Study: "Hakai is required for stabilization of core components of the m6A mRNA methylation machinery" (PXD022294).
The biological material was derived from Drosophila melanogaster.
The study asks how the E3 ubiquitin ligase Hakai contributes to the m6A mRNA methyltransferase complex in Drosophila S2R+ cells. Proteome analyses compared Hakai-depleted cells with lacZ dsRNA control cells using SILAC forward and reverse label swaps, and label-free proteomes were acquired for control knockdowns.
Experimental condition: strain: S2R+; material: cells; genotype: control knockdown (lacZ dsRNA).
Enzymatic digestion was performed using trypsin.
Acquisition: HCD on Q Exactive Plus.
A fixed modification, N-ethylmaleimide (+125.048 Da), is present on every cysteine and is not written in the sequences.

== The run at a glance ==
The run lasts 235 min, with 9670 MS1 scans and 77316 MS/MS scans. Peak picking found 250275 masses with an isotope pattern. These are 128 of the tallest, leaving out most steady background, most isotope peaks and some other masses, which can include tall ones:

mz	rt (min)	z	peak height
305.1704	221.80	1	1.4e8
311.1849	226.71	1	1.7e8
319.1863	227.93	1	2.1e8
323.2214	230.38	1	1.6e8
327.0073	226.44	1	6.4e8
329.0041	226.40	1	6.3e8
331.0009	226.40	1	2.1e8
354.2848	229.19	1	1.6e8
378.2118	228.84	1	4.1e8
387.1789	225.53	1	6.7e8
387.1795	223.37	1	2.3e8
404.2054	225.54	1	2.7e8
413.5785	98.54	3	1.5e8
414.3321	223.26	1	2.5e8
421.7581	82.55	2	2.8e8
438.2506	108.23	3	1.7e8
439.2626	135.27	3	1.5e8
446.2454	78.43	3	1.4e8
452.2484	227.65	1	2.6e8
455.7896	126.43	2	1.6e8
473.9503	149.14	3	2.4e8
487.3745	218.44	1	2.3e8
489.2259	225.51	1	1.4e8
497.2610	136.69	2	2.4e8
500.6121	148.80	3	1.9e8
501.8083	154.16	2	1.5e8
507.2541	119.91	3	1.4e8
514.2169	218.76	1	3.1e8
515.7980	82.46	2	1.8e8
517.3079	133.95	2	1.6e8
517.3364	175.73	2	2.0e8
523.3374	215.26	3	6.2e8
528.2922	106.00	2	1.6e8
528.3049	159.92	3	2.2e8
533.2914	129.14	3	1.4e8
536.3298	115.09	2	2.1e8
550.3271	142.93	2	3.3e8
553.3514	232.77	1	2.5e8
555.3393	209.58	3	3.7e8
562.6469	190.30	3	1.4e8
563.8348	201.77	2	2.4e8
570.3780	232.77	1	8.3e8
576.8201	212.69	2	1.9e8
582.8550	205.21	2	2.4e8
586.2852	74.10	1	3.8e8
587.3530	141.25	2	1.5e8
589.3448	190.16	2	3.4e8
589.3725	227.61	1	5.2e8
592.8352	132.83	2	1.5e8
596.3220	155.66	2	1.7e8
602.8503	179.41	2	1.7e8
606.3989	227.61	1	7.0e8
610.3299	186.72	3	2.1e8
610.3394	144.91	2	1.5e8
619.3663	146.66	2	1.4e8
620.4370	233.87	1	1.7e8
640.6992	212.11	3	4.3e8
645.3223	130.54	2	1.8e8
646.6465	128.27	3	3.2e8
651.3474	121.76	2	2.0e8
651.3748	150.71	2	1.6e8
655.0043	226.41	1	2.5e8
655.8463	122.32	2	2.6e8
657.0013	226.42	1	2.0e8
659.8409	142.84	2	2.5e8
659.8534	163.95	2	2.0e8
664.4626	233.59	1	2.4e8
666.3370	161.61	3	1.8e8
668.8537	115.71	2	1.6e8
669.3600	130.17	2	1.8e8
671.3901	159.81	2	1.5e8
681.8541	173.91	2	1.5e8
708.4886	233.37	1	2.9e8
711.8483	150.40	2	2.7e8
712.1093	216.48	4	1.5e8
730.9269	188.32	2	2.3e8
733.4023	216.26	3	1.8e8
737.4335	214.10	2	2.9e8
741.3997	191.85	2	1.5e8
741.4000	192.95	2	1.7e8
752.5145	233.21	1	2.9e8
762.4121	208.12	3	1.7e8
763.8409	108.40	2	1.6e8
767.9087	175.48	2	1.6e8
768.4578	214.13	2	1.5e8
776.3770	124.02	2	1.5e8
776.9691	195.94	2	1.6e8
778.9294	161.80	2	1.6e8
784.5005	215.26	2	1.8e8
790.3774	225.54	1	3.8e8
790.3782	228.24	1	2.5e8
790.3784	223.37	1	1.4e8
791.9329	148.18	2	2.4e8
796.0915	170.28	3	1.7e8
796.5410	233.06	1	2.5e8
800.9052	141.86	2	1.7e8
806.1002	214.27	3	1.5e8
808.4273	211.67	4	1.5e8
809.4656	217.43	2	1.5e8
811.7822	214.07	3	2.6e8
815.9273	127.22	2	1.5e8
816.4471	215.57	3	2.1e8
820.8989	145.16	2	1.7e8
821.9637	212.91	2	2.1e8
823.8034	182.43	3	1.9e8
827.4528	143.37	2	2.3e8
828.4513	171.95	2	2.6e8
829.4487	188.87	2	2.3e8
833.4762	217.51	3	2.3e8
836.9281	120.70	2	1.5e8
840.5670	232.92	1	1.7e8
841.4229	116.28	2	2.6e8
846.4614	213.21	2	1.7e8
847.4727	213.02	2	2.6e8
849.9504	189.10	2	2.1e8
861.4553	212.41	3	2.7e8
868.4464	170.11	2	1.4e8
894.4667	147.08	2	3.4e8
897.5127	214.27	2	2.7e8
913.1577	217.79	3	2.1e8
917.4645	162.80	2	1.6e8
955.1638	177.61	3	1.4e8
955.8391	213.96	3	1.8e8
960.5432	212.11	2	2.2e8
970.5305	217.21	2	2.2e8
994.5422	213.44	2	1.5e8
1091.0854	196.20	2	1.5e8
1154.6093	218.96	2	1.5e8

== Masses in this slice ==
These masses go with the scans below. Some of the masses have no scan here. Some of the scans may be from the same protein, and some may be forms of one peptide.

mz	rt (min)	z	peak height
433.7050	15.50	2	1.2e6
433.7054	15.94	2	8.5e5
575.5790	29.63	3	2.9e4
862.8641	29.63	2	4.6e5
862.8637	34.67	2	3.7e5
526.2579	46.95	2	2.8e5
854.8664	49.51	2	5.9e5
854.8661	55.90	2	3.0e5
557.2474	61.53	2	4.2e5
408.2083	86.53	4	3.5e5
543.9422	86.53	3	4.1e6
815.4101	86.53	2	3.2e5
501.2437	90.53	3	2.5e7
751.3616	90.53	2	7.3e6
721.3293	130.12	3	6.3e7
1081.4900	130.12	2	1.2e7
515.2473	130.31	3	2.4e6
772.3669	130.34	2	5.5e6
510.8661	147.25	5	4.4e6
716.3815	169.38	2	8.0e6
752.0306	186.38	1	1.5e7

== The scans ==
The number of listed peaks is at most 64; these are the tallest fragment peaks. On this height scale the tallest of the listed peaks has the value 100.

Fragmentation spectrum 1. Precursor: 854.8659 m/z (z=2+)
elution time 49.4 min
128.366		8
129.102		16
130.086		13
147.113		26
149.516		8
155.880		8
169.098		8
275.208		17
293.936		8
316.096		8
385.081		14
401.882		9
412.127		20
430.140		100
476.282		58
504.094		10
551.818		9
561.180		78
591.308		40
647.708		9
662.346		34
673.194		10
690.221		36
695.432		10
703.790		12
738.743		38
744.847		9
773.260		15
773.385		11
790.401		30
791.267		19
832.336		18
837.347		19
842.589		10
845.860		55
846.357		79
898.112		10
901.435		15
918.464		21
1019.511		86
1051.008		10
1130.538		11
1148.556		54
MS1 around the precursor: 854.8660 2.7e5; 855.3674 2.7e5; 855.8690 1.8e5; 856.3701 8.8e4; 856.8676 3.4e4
Leading candidate: CSNMETQQADSNKK
Probability correct: 99%
Peak identities:
129.102 → y1-H2O
130.086 → y1-NH3
147.113 → y1
275.208 → y2
316.096 → b2
412.127 → b3-H2O
430.140 → b3
476.282 → y4
561.180 → b4
591.308 → y5
662.346 → y6
673.194 → b5-NH3
690.221 → b5
773.260 → b6-H2O
773.385 → y7-NH3
790.401 → y7
791.267 → b6
845.860 → precursor-H2O++
846.357 → precursor-NH3++
901.435 → y8-NH3
918.464 → y8
1019.511 → y9
1130.538 → y10-H2O
1148.556 → y10

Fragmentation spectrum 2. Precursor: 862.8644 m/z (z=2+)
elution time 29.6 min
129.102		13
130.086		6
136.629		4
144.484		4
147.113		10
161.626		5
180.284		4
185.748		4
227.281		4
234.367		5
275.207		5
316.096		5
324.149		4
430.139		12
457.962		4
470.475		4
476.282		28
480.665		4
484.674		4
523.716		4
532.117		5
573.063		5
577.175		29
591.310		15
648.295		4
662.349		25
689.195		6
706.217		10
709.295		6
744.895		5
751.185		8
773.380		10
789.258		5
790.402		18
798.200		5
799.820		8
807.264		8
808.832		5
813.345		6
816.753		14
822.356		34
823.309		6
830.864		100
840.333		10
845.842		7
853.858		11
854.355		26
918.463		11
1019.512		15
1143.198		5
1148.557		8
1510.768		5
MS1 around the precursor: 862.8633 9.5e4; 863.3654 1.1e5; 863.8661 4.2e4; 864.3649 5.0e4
Against scan 1, the neutral mass is about 16.00 Da heavier. Shared peaks include that scan's y2, y4, y5, y6, y7, y8, y9 and y10. Moved by the same mass: that scan's b4 to 577.175, b5 to 706.217, b6 to 807.264.
Leading candidate: CSNM[Oxidation]ETQQADSNKK
Probability correct: 99%
Peak identities:
129.102 → y1-H2O
130.086 → y1-NH3
147.113 → y1
275.207 → y2
316.096 → b2
430.139 → b3
476.282 → y4
577.175 → b4
591.310 → y5
648.295 → y11++
662.349 → y6
689.195 → b5-NH3
706.217 → b5
773.380 → y7-NH3
789.258 → b6-H2O
790.402 → y7
807.264 → b6
830.864 → precursor-CH4SO++
853.858 → precursor-H2O++
854.355 → precursor-NH3++
918.463 → y8
1019.512 → y9
1148.557 → y10

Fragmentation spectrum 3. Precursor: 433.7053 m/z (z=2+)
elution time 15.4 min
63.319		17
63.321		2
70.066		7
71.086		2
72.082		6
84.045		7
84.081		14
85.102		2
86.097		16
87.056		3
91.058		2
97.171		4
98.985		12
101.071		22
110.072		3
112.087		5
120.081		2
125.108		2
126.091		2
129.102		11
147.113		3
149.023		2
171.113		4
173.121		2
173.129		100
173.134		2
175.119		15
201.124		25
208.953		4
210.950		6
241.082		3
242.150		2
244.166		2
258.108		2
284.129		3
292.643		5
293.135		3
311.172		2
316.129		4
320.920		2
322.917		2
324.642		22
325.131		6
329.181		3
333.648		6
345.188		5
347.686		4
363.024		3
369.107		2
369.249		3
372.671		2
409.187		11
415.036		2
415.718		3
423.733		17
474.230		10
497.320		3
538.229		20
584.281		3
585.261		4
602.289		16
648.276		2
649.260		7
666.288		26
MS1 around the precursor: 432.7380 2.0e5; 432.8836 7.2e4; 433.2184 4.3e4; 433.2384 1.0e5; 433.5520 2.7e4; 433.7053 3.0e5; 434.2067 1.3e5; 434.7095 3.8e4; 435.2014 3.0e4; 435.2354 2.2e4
Leading candidate: SLQESM[Oxidation]R
Probability correct: 95%
Peak identities:
84.045 → imm. E-H2O
86.097 → imm. L/I
101.071 → imm. Q
112.087 → imm. R-NH3
173.129 → a2
175.119 → y1
201.124 → b2
242.150 → int. LQ
258.108 → int. QE
311.172 → b3-H2O
324.642 → y5-H2O++
325.131 → y5-NH3++
329.181 → b3
333.648 → y5++
345.188 → y3-CH4SO
409.187 → y3
474.230 → y4-CH4SO
538.229 → y4
602.289 → y5-CH4SO
648.276 → y5-H2O
649.260 → y5-NH3
666.288 → y5

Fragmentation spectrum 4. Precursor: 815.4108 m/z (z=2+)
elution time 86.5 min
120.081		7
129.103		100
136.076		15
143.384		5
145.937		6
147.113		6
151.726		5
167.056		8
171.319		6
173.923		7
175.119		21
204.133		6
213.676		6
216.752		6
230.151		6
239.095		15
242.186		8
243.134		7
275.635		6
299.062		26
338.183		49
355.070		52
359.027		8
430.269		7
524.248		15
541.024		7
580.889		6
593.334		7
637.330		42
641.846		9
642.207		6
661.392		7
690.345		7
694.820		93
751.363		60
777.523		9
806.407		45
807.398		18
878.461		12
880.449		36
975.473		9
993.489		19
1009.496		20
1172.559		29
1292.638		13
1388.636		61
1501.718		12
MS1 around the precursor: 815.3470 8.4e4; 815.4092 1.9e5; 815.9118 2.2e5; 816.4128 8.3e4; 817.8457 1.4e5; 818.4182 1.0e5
Leading candidate: KISEYEKDLGEYR
Probability correct: 99%
Peak identities:
136.076 → imm. Y
175.119 → y1
242.186 → b2
338.183 → y2
524.248 → y4
637.330 → y5
694.820 → y11++
751.363 → y12++
806.407 → precursor-H2O++
878.461 → b7
880.449 → y7
975.473 → b8-H2O
993.489 → b8
1009.496 → y8
1172.559 → y9
1292.638 → b11
1388.636 → y11
1501.718 → y12

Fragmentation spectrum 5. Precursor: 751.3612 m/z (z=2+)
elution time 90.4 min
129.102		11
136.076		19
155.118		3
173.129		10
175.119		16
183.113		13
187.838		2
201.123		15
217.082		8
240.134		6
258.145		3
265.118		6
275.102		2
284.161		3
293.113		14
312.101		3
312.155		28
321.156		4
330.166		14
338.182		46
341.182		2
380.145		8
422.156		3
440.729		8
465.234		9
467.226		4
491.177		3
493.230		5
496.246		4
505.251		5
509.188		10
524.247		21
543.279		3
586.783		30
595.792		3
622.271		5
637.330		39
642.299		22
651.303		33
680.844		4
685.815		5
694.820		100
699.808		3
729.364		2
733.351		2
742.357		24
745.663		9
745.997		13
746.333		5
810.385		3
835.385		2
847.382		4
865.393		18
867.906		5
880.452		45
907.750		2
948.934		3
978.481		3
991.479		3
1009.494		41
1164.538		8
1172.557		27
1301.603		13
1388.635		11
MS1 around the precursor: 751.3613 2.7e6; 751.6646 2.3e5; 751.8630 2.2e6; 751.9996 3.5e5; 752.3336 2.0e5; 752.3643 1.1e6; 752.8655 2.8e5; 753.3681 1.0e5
Relative to scan 4, this peptide measures about 128.10 Da lighter. Recurring here: that scan's y2, y4, y5, y7, y8, y9, y11 and y11++. Moved by the same mass: that scan's b8 to 865.393 (b7 here), b11 to 1164.538 (b10 here).
Leading candidate: ISEYEKDLGEYR
Probability correct: 99%
Peak identities:
136.076 → imm. Y
173.129 → a2
175.119 → y1
183.113 → b2-H2O
201.123 → b2
217.082 → int. SE
240.134 → int. EK-H2O
258.145 → int. EK
265.118 → int. EY-CO
275.102 → int. EY-H2O
293.113 → int. EY
312.155 → b3-H2O
321.156 → y2-NH3
330.166 → b3
338.182 → y2
380.145 → int. SEY
422.156 → int. EYE
440.729 → y7++
465.234 → a4
467.226 → y3
493.230 → b4
496.246 → y8-H2O++
505.251 → y8++
509.188 → int. SEYE
524.247 → y4
586.783 → y9++
622.271 → b5
637.330 → y5
642.299 → y10-H2O++
651.303 → y10++
685.815 → y11-H2O++
694.820 → y11++
742.357 → precursor-H2O++
847.382 → b7-H2O
865.393 → b7
880.452 → y7
978.481 → b8
991.479 → y8-H2O
1009.494 → y8
1164.538 → b10
1172.557 → y9
1301.603 → y10
1388.635 → y11

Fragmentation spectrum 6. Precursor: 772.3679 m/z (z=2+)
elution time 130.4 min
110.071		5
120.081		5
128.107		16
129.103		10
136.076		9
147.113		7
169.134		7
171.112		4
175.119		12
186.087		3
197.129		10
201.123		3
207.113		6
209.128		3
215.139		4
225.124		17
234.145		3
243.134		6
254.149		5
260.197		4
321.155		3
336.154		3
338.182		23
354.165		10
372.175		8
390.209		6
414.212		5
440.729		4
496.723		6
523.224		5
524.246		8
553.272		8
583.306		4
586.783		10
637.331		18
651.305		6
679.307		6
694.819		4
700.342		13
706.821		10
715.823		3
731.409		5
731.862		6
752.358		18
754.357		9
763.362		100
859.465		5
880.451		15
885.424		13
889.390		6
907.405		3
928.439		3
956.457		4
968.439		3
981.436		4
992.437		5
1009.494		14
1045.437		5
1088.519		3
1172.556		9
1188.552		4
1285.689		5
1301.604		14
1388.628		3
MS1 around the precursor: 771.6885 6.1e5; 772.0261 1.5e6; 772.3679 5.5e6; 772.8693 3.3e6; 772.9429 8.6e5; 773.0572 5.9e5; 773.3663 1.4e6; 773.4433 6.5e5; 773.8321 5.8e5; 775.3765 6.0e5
Against scan 5, the neutral mass is about 42.01 Da heavier. The peaks in common include that scan's y7++, y8, y9, y9++, y10, y10++, y11 and y11++. Moved by the same mass: that scan's b2 to 243.134, b3 to 372.175, b7 to 907.405.
Leading candidate: [Acetyl]-ISEYEKDLGEYR
Probability correct: 85%
Peak identities:
128.107 → a1
136.076 → imm. Y
171.112 → int. LG
175.119 → y1
215.139 → a2
225.124 → b2-H2O
243.134 → b2
321.155 → y2-NH3
338.182 → y2
354.165 → b3-H2O
372.175 → b3
440.729 → y7++
524.246 → y4
586.783 → y9++
637.331 → y5
651.305 → y10++
694.819 → y11++
752.358 → y6
763.362 → precursor-H2O++
880.451 → y7
889.390 → b7-H2O
907.405 → b7
1009.494 → y8
1172.556 → y9
1188.552 → b10-H2O
1301.604 → y10
1388.628 → y11

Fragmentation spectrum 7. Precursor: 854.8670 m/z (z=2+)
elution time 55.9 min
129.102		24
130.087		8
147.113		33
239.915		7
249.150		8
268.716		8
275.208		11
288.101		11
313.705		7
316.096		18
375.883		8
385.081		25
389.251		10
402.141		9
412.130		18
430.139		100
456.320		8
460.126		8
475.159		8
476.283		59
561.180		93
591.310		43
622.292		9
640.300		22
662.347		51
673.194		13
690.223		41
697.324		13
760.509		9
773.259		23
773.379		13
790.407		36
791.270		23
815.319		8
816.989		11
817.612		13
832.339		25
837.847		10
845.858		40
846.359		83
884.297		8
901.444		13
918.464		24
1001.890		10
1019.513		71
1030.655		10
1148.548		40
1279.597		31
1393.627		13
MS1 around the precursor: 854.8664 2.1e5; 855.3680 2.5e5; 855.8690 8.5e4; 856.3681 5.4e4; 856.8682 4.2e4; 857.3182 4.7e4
Same precursor as scan 1, but 6 min later. The peaks in common include that scan's y2, y4, y5, y6, y7, y8, y9 and y10.
Leading candidate: CSNMETQQADSNKK
Probability correct: 99%
Peak identities:
129.102 → y1-H2O
130.087 → y1-NH3
147.113 → y1
275.208 → y2
288.101 → a2
316.096 → b2
389.251 → y3
402.141 → a3
412.130 → b3-H2O
430.139 → b3
476.283 → y4
561.180 → b4
591.310 → y5
640.300 → y11++
662.347 → y6
673.194 → b5-NH3
690.223 → b5
697.324 → y12++
773.259 → b6-H2O
773.379 → y7-NH3
790.407 → y7
791.270 → b6
845.858 → precursor-H2O++
846.359 → precursor-NH3++
901.444 → y8-NH3
918.464 → y8
1019.513 → y9
1148.548 → y10
1279.597 → y11
1393.627 → y12

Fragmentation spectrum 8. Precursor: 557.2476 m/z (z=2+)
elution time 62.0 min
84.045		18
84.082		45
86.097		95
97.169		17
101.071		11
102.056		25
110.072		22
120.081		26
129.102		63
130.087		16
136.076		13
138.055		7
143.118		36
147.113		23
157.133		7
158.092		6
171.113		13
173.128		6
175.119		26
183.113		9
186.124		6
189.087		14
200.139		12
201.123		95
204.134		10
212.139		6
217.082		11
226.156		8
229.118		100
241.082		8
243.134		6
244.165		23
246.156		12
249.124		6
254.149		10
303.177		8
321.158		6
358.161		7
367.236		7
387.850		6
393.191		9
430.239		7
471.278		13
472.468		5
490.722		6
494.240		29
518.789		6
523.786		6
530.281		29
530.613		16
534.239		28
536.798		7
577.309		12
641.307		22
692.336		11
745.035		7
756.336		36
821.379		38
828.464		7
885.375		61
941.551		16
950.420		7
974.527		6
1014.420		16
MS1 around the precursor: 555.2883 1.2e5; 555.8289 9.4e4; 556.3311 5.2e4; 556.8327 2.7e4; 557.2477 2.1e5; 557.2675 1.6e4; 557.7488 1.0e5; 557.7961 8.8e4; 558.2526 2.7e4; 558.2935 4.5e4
Leading candidate: VEEDFTM[Oxidation]AR
Probability correct: 99%
Peak identities:
84.045 → imm. E-H2O
102.056 → imm. E
120.081 → imm. F
158.092 → y1-NH3
175.119 → y1
201.123 → a2
229.118 → b2
246.156 → y2
321.158 → y5++
358.161 → b3
393.191 → y3
430.239 → y4-CH4SO
494.240 → y4
577.309 → y5-CH4SO
641.307 → y5
692.336 → y6-CH4SO
756.336 → y6
821.379 → y7-CH4SO
885.375 → y7
950.420 → y8-CH4SO
1014.420 → y8

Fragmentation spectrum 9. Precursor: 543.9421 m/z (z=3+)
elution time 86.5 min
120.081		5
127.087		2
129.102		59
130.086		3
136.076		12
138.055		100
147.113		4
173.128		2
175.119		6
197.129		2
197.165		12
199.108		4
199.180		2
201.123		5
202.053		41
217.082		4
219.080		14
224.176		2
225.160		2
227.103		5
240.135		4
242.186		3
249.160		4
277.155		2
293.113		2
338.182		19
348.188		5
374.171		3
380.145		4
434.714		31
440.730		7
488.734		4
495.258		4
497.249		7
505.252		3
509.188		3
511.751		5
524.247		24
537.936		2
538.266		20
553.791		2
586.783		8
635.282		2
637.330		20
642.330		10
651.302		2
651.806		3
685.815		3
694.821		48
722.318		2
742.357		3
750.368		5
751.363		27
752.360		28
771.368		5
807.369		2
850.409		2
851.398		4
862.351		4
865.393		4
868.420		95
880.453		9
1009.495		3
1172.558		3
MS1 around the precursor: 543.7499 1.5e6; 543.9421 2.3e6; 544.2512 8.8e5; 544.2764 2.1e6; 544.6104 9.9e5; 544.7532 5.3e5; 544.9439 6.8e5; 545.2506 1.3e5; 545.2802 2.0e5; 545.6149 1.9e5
The same neutral mass as scan 4, at another charge and at about the same time. Recurring here: scan 4's y2, y4, y5, y7, y8, y9, y11++ and y12++.
Leading candidate: KISEYEKDLGEYR
Probability correct: 99%
Peak identities:
136.076 → imm. Y
175.119 → y1
224.176 → b2-H2O
225.160 → b2-NH3
242.186 → b2
338.182 → y2
380.145 → int. SEY
440.730 → y7++
488.734 → b8-NH3++
497.249 → b8++
505.252 → y8++
509.188 → int. SEYE
524.247 → y4
537.936 → precursor-H2O+++
538.266 → precursor-NH3+++
553.791 → b9++
586.783 → y9++
637.330 → y5
651.302 → y10++
651.806 → y10++ M+1
685.815 → y11-H2O++
694.821 → y11++
742.357 → y12-H2O++
750.368 → b6
751.363 → y12++
752.360 → y6
880.453 → y7
1009.495 → y8
1172.558 → y9
Looks chimeric with: AM[Oxidation]PEFFNSK, 2+, precursor 543.75. Ions: y1 147.113, b2 219.080, y3 348.188, y4 495.258, y6 771.368, y7 868.420

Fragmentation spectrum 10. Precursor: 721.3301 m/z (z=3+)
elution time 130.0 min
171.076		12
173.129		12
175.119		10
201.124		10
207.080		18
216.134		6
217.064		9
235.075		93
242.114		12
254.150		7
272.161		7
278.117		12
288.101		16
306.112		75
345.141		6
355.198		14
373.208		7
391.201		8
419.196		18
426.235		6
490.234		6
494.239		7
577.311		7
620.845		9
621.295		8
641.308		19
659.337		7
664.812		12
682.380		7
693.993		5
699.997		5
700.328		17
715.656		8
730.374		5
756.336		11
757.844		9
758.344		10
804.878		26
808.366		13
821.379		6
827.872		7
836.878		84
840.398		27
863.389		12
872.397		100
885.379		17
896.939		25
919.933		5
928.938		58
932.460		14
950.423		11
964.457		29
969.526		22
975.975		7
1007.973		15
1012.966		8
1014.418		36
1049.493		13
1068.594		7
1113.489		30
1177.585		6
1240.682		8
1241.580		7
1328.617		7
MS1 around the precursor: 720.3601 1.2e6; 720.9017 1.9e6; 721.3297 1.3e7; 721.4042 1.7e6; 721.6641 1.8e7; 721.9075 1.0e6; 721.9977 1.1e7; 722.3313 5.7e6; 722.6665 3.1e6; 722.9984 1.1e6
Against scan 8, the neutral mass is about 1048.49 Da heavier. Shared peaks include that scan's y1, y4, y5, y6, y7 and y8.
Leading candidate: M[Oxidation]SALAGTDASKVEEDFTM[Oxidation]AR
Probability correct: 99%
Peak identities:
171.076 → b2-CH4SO
175.119 → y1
207.080 → a2
216.134 → int. SK
217.064 → b2-H2O
235.075 → b2
242.114 → b3-CH4SO
254.150 → int. SAL-H2O
272.161 → int. SAL
278.117 → a3
288.101 → b3-H2O
306.112 → b3
345.141 → int. AGTD
355.198 → b4-CH4SO
391.201 → a4
419.196 → b4
426.235 → b5-CH4SO
490.234 → b5
494.239 → y4
577.311 → y5-CH4SO
621.295 → y10++
641.308 → y5
664.812 → y11++
699.997 → precursor-CH4SO+++
700.328 → y12++
715.656 → precursor-NH3+++
756.336 → y6
757.844 → y13++
758.344 → y13++ M+1
804.878 → y15-CH4SO++
808.366 → y14++
821.379 → y7-CH4SO
827.872 → y15-H2O++
836.878 → y15++
840.398 → y16-CH4SO++
863.389 → y16-H2O++
872.397 → y16++
885.379 → y7
896.939 → y17-CH4SO++
919.933 → y17-H2O++
928.938 → y17++
932.460 → y18-CH4SO++
950.423 → y8-CH4SO
964.457 → y18++
975.975 → y19-CH4SO++
1007.973 → y19++
1014.418 → y8
1049.493 → b11
1113.489 → y9
1177.585 → y10-CH4SO
1241.580 → y10
1328.617 → y11

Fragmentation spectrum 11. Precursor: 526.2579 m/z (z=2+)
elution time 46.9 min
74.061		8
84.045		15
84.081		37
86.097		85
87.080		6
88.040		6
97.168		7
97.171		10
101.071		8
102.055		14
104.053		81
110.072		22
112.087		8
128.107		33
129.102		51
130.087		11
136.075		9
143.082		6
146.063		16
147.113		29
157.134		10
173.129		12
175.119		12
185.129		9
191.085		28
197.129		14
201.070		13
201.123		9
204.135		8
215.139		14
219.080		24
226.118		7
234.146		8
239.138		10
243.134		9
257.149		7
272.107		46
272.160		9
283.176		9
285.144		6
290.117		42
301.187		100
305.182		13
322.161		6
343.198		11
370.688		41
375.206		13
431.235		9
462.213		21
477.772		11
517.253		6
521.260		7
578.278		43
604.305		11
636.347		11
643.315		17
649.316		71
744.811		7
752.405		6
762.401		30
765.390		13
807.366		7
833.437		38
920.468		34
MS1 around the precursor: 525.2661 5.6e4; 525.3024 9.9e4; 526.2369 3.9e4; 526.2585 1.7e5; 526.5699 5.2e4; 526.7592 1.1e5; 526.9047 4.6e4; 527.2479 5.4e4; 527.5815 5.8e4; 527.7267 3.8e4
Leading candidate: MSALAGTDASK
Probability correct: 99%
Peak identities:
74.061 → imm. T
84.081 → imm. K-NH3
86.097 → imm. L/I
88.040 → imm. D
104.053 → imm. M
129.102 → y1-H2O
130.087 → y1-NH3
147.113 → y1
157.134 → int. AL-CO
185.129 → int. AL
191.085 → a2
201.070 → b2-H2O
219.080 → b2
234.146 → y2
272.107 → b3-H2O
272.160 → int. SAL
290.117 → b3
305.182 → y3
343.198 → int. SALA
517.253 → precursor-H2O++
521.260 → y5
578.278 → y6
649.316 → y7
762.401 → y8
833.437 → y9
920.468 → y10

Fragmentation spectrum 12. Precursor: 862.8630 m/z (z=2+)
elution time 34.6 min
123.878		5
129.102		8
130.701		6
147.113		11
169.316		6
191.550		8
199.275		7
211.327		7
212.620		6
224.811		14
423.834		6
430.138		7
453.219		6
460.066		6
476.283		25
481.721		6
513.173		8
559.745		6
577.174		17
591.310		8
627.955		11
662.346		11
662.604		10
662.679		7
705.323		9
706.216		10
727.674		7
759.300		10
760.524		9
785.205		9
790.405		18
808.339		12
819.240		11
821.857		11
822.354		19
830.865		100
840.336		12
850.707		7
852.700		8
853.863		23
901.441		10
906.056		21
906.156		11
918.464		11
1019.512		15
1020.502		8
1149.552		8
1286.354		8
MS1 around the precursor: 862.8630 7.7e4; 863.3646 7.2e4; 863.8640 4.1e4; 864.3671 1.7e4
The same precursor as scan 2, but 5 min later. Recurring here: scan 2's b5, y1, y4, y5, y6, y7, y8 and y9.
Leading candidate: CSNM[Oxidation]ETQQADSNKK
Probability correct: 99%
Peak identities:
129.102 → y1-H2O
147.113 → y1
430.138 → b3
476.283 → y4
513.173 → b4-CH4SO
577.174 → b4
591.310 → y5
662.346 → y6
705.323 → y12++
706.216 → b5
790.405 → y7
830.865 → precursor-CH4SO++
853.863 → precursor-H2O++
901.441 → y8-NH3
918.464 → y8
1019.512 → y9

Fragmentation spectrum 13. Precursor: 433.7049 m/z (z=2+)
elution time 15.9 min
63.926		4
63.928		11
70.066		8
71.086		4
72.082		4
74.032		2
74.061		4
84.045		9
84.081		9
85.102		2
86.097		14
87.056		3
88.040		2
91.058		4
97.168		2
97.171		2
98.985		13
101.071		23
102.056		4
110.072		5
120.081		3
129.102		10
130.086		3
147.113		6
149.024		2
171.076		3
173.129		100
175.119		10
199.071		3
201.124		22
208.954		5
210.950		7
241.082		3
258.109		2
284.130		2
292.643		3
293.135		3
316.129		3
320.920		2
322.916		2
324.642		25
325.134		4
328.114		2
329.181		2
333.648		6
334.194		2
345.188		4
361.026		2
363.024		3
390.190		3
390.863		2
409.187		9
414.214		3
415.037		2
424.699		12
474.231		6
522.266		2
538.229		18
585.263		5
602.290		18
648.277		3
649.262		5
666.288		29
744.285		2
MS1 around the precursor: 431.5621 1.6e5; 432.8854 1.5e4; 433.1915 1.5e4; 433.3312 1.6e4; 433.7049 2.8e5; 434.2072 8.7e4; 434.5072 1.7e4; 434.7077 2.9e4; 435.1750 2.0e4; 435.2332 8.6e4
The same precursor as scan 3 and at about the same time. The peaks in common include scan 3's b2, b3, y1, y3, y4, y5 and y5++.
Leading candidate: SLQESM[Oxidation]R
Probability correct: 99%
Peak identities:
84.045 → imm. E-H2O
86.097 → imm. L/I
101.071 → imm. Q
102.056 → imm. E
173.129 → a2
175.119 → y1
201.124 → b2
258.109 → int. QE
324.642 → y5-H2O++
325.134 → y5-NH3++
329.181 → b3
333.648 → y5++
345.188 → y3-CH4SO
390.190 → y6++
409.187 → y3
424.699 → precursor-H2O++
474.231 → y4-CH4SO
538.229 → y4
602.290 → y5-CH4SO
648.277 → y5-H2O
649.262 → y5-NH3
666.288 → y5

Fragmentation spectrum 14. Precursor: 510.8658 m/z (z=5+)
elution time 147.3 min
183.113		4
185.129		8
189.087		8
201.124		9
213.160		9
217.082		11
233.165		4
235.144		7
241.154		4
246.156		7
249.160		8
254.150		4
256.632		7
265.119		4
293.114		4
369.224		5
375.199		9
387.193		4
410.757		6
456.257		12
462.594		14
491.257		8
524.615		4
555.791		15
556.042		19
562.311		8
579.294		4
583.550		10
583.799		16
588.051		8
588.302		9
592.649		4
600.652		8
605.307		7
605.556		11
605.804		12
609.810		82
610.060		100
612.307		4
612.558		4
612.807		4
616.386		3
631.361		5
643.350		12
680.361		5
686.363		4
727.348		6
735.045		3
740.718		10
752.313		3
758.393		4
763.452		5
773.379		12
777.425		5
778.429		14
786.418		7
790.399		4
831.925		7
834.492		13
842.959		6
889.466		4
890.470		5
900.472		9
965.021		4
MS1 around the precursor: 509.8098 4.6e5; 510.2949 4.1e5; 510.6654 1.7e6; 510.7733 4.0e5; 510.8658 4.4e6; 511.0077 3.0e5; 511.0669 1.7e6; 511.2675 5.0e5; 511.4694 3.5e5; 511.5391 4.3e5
Leading candidate: ISEYEKDLGEYRLLISQHEAR isolated at M+1
Probability correct: 99%
Peak identities:
183.113 → b2-H2O
201.124 → b2
246.156 → y2
256.632 → y4++
375.199 → y3
462.594 → y11+++
524.615 → y13+++
562.311 → y14+++
600.652 → y15+++
643.350 → y16+++
686.363 → y17+++
727.348 → y6
740.718 → y18+++
786.418 → y13++
842.959 → y14++
900.472 → y15++

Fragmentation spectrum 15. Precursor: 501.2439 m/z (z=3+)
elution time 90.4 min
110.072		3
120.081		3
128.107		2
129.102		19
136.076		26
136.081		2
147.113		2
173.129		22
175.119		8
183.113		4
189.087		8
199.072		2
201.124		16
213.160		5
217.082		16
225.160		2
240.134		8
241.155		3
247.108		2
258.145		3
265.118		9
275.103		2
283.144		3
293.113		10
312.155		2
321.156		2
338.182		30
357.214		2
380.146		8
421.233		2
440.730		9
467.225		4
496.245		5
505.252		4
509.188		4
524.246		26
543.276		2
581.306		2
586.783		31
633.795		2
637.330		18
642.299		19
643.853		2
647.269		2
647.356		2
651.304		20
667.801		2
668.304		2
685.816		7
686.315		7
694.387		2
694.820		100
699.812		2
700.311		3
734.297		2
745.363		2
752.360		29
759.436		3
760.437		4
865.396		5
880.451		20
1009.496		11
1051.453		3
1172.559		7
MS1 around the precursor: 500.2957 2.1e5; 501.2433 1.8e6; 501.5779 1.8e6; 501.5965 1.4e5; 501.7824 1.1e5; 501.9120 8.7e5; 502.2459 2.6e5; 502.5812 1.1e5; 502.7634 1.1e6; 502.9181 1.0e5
The same neutral mass as scan 5, at another charge and at about the same time. Recurring here: that scan's y7, y7++, y8, y8++, y9, y9++, y10++ and y11++.
Leading candidate: ISEYEKDLGEYR
Probability correct: 99%
Peak identities:
136.076 → imm. Y
173.129 → a2
175.119 → y1
183.113 → b2-H2O
189.087 → int. SE-CO
199.072 → int. SE-H2O
201.124 → b2
217.082 → int. SE
240.134 → int. EK-H2O
258.145 → int. EK
265.118 → int. EY-CO
275.103 → int. EY-H2O
293.113 → int. EY
312.155 → b3-H2O
321.156 → y2-NH3
338.182 → y2
357.214 → int. KDL
380.146 → int. SEY
440.730 → y7++
467.225 → y3
496.245 → y8-H2O++
505.252 → y8++
509.188 → int. SEYE
524.246 → y4
586.783 → y9++
637.330 → y5
642.299 → y10-H2O++
651.304 → y10++
685.816 → y11-H2O++
686.315 → y11-H2O++ M+1
694.820 → y11++
752.360 → y6
865.396 → b7
880.451 → y7
1009.496 → y8
1172.559 → y9

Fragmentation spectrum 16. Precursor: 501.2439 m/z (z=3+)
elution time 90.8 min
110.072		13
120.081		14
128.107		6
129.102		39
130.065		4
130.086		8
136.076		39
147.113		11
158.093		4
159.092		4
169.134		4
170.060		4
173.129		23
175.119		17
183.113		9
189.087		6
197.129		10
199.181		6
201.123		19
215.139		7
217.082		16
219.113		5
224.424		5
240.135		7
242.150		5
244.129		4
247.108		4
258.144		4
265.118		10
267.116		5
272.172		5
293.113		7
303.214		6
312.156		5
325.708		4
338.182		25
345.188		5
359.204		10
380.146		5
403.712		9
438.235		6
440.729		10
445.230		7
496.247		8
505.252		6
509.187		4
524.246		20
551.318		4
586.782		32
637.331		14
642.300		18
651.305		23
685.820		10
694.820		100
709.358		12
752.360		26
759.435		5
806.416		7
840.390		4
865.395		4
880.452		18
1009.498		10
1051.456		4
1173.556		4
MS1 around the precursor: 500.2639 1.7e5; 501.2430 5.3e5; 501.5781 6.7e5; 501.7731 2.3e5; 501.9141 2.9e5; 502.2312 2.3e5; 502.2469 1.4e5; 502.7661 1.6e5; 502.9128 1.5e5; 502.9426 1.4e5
Same precursor as scan 15 and at about the same time. The peaks in common include that scan's y6, y7, y7++, y8, y8++, y9++, y10++ and y11++.
Leading candidate: ISEYEKDLGEYR
Probability correct: 99%
Peak identities:
136.076 → imm. Y
158.093 → y1-NH3
173.129 → a2
175.119 → y1
183.113 → b2-H2O
189.087 → int. SE-CO
201.123 → b2
217.082 → int. SE
240.135 → int. EK-H2O
244.129 → int. KD
258.144 → int. EK
265.118 → int. EY-CO
293.113 → int. EY
312.156 → b3-H2O
338.182 → y2
380.146 → int. SEY
440.729 → y7++
496.247 → y8-H2O++
505.252 → y8++
509.187 → int. SEYE
524.246 → y4
586.782 → y9++
637.331 → y5
642.300 → y10-H2O++
651.305 → y10++
685.820 → y11-H2O++
694.820 → y11++
752.360 → y6
865.395 → b7
880.452 → y7
1009.498 → y8

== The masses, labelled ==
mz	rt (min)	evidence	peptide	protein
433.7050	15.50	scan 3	SLQESM[Oxidation]R	Khc
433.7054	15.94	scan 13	SLQESM[Oxidation]R	Khc
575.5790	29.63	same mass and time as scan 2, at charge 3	CSNM[Oxidation]ETQQADSNKK	Khc
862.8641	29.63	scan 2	CSNM[Oxidation]ETQQADSNKK	Khc
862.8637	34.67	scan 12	CSNM[Oxidation]ETQQADSNKK	Khc
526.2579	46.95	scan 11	MSALAGTDASK	Khc
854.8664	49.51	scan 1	CSNMETQQADSNKK	Khc
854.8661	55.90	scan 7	CSNMETQQADSNKK	Khc
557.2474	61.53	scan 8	VEEDFTM[Oxidation]AR	Khc
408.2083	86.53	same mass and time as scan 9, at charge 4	KISEYEKDLGEYR	Khc
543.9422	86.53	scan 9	KISEYEKDLGEYR	Khc
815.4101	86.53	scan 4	KISEYEKDLGEYR	Khc
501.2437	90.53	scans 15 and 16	ISEYEKDLGEYR	Khc
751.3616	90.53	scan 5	ISEYEKDLGEYR	Khc
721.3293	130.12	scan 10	M[Oxidation]SALAGTDASKVEEDFTM[Oxidation]AR	Khc
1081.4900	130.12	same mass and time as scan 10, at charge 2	M[Oxidation]SALAGTDASKVEEDFTM[Oxidation]AR	Khc
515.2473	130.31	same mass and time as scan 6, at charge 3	[Acetyl]-ISEYEKDLGEYR	Khc
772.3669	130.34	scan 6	[Acetyl]-ISEYEKDLGEYR	Khc
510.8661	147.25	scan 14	ISEYEKDLGEYRLLISQHEAR isolated at M+1	Khc
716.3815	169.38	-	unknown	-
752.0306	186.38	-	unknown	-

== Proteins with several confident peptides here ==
- Scans 1, 2, 3, 4, 5, 6, 7, 8, 9, 10, 11, 12, 13, 14, 15 and 16: 8 peptides of Kinesin heavy chain (Khc, P17210). These scans cover residues 596-615, 632-666 and 669-675 of its 975 residues.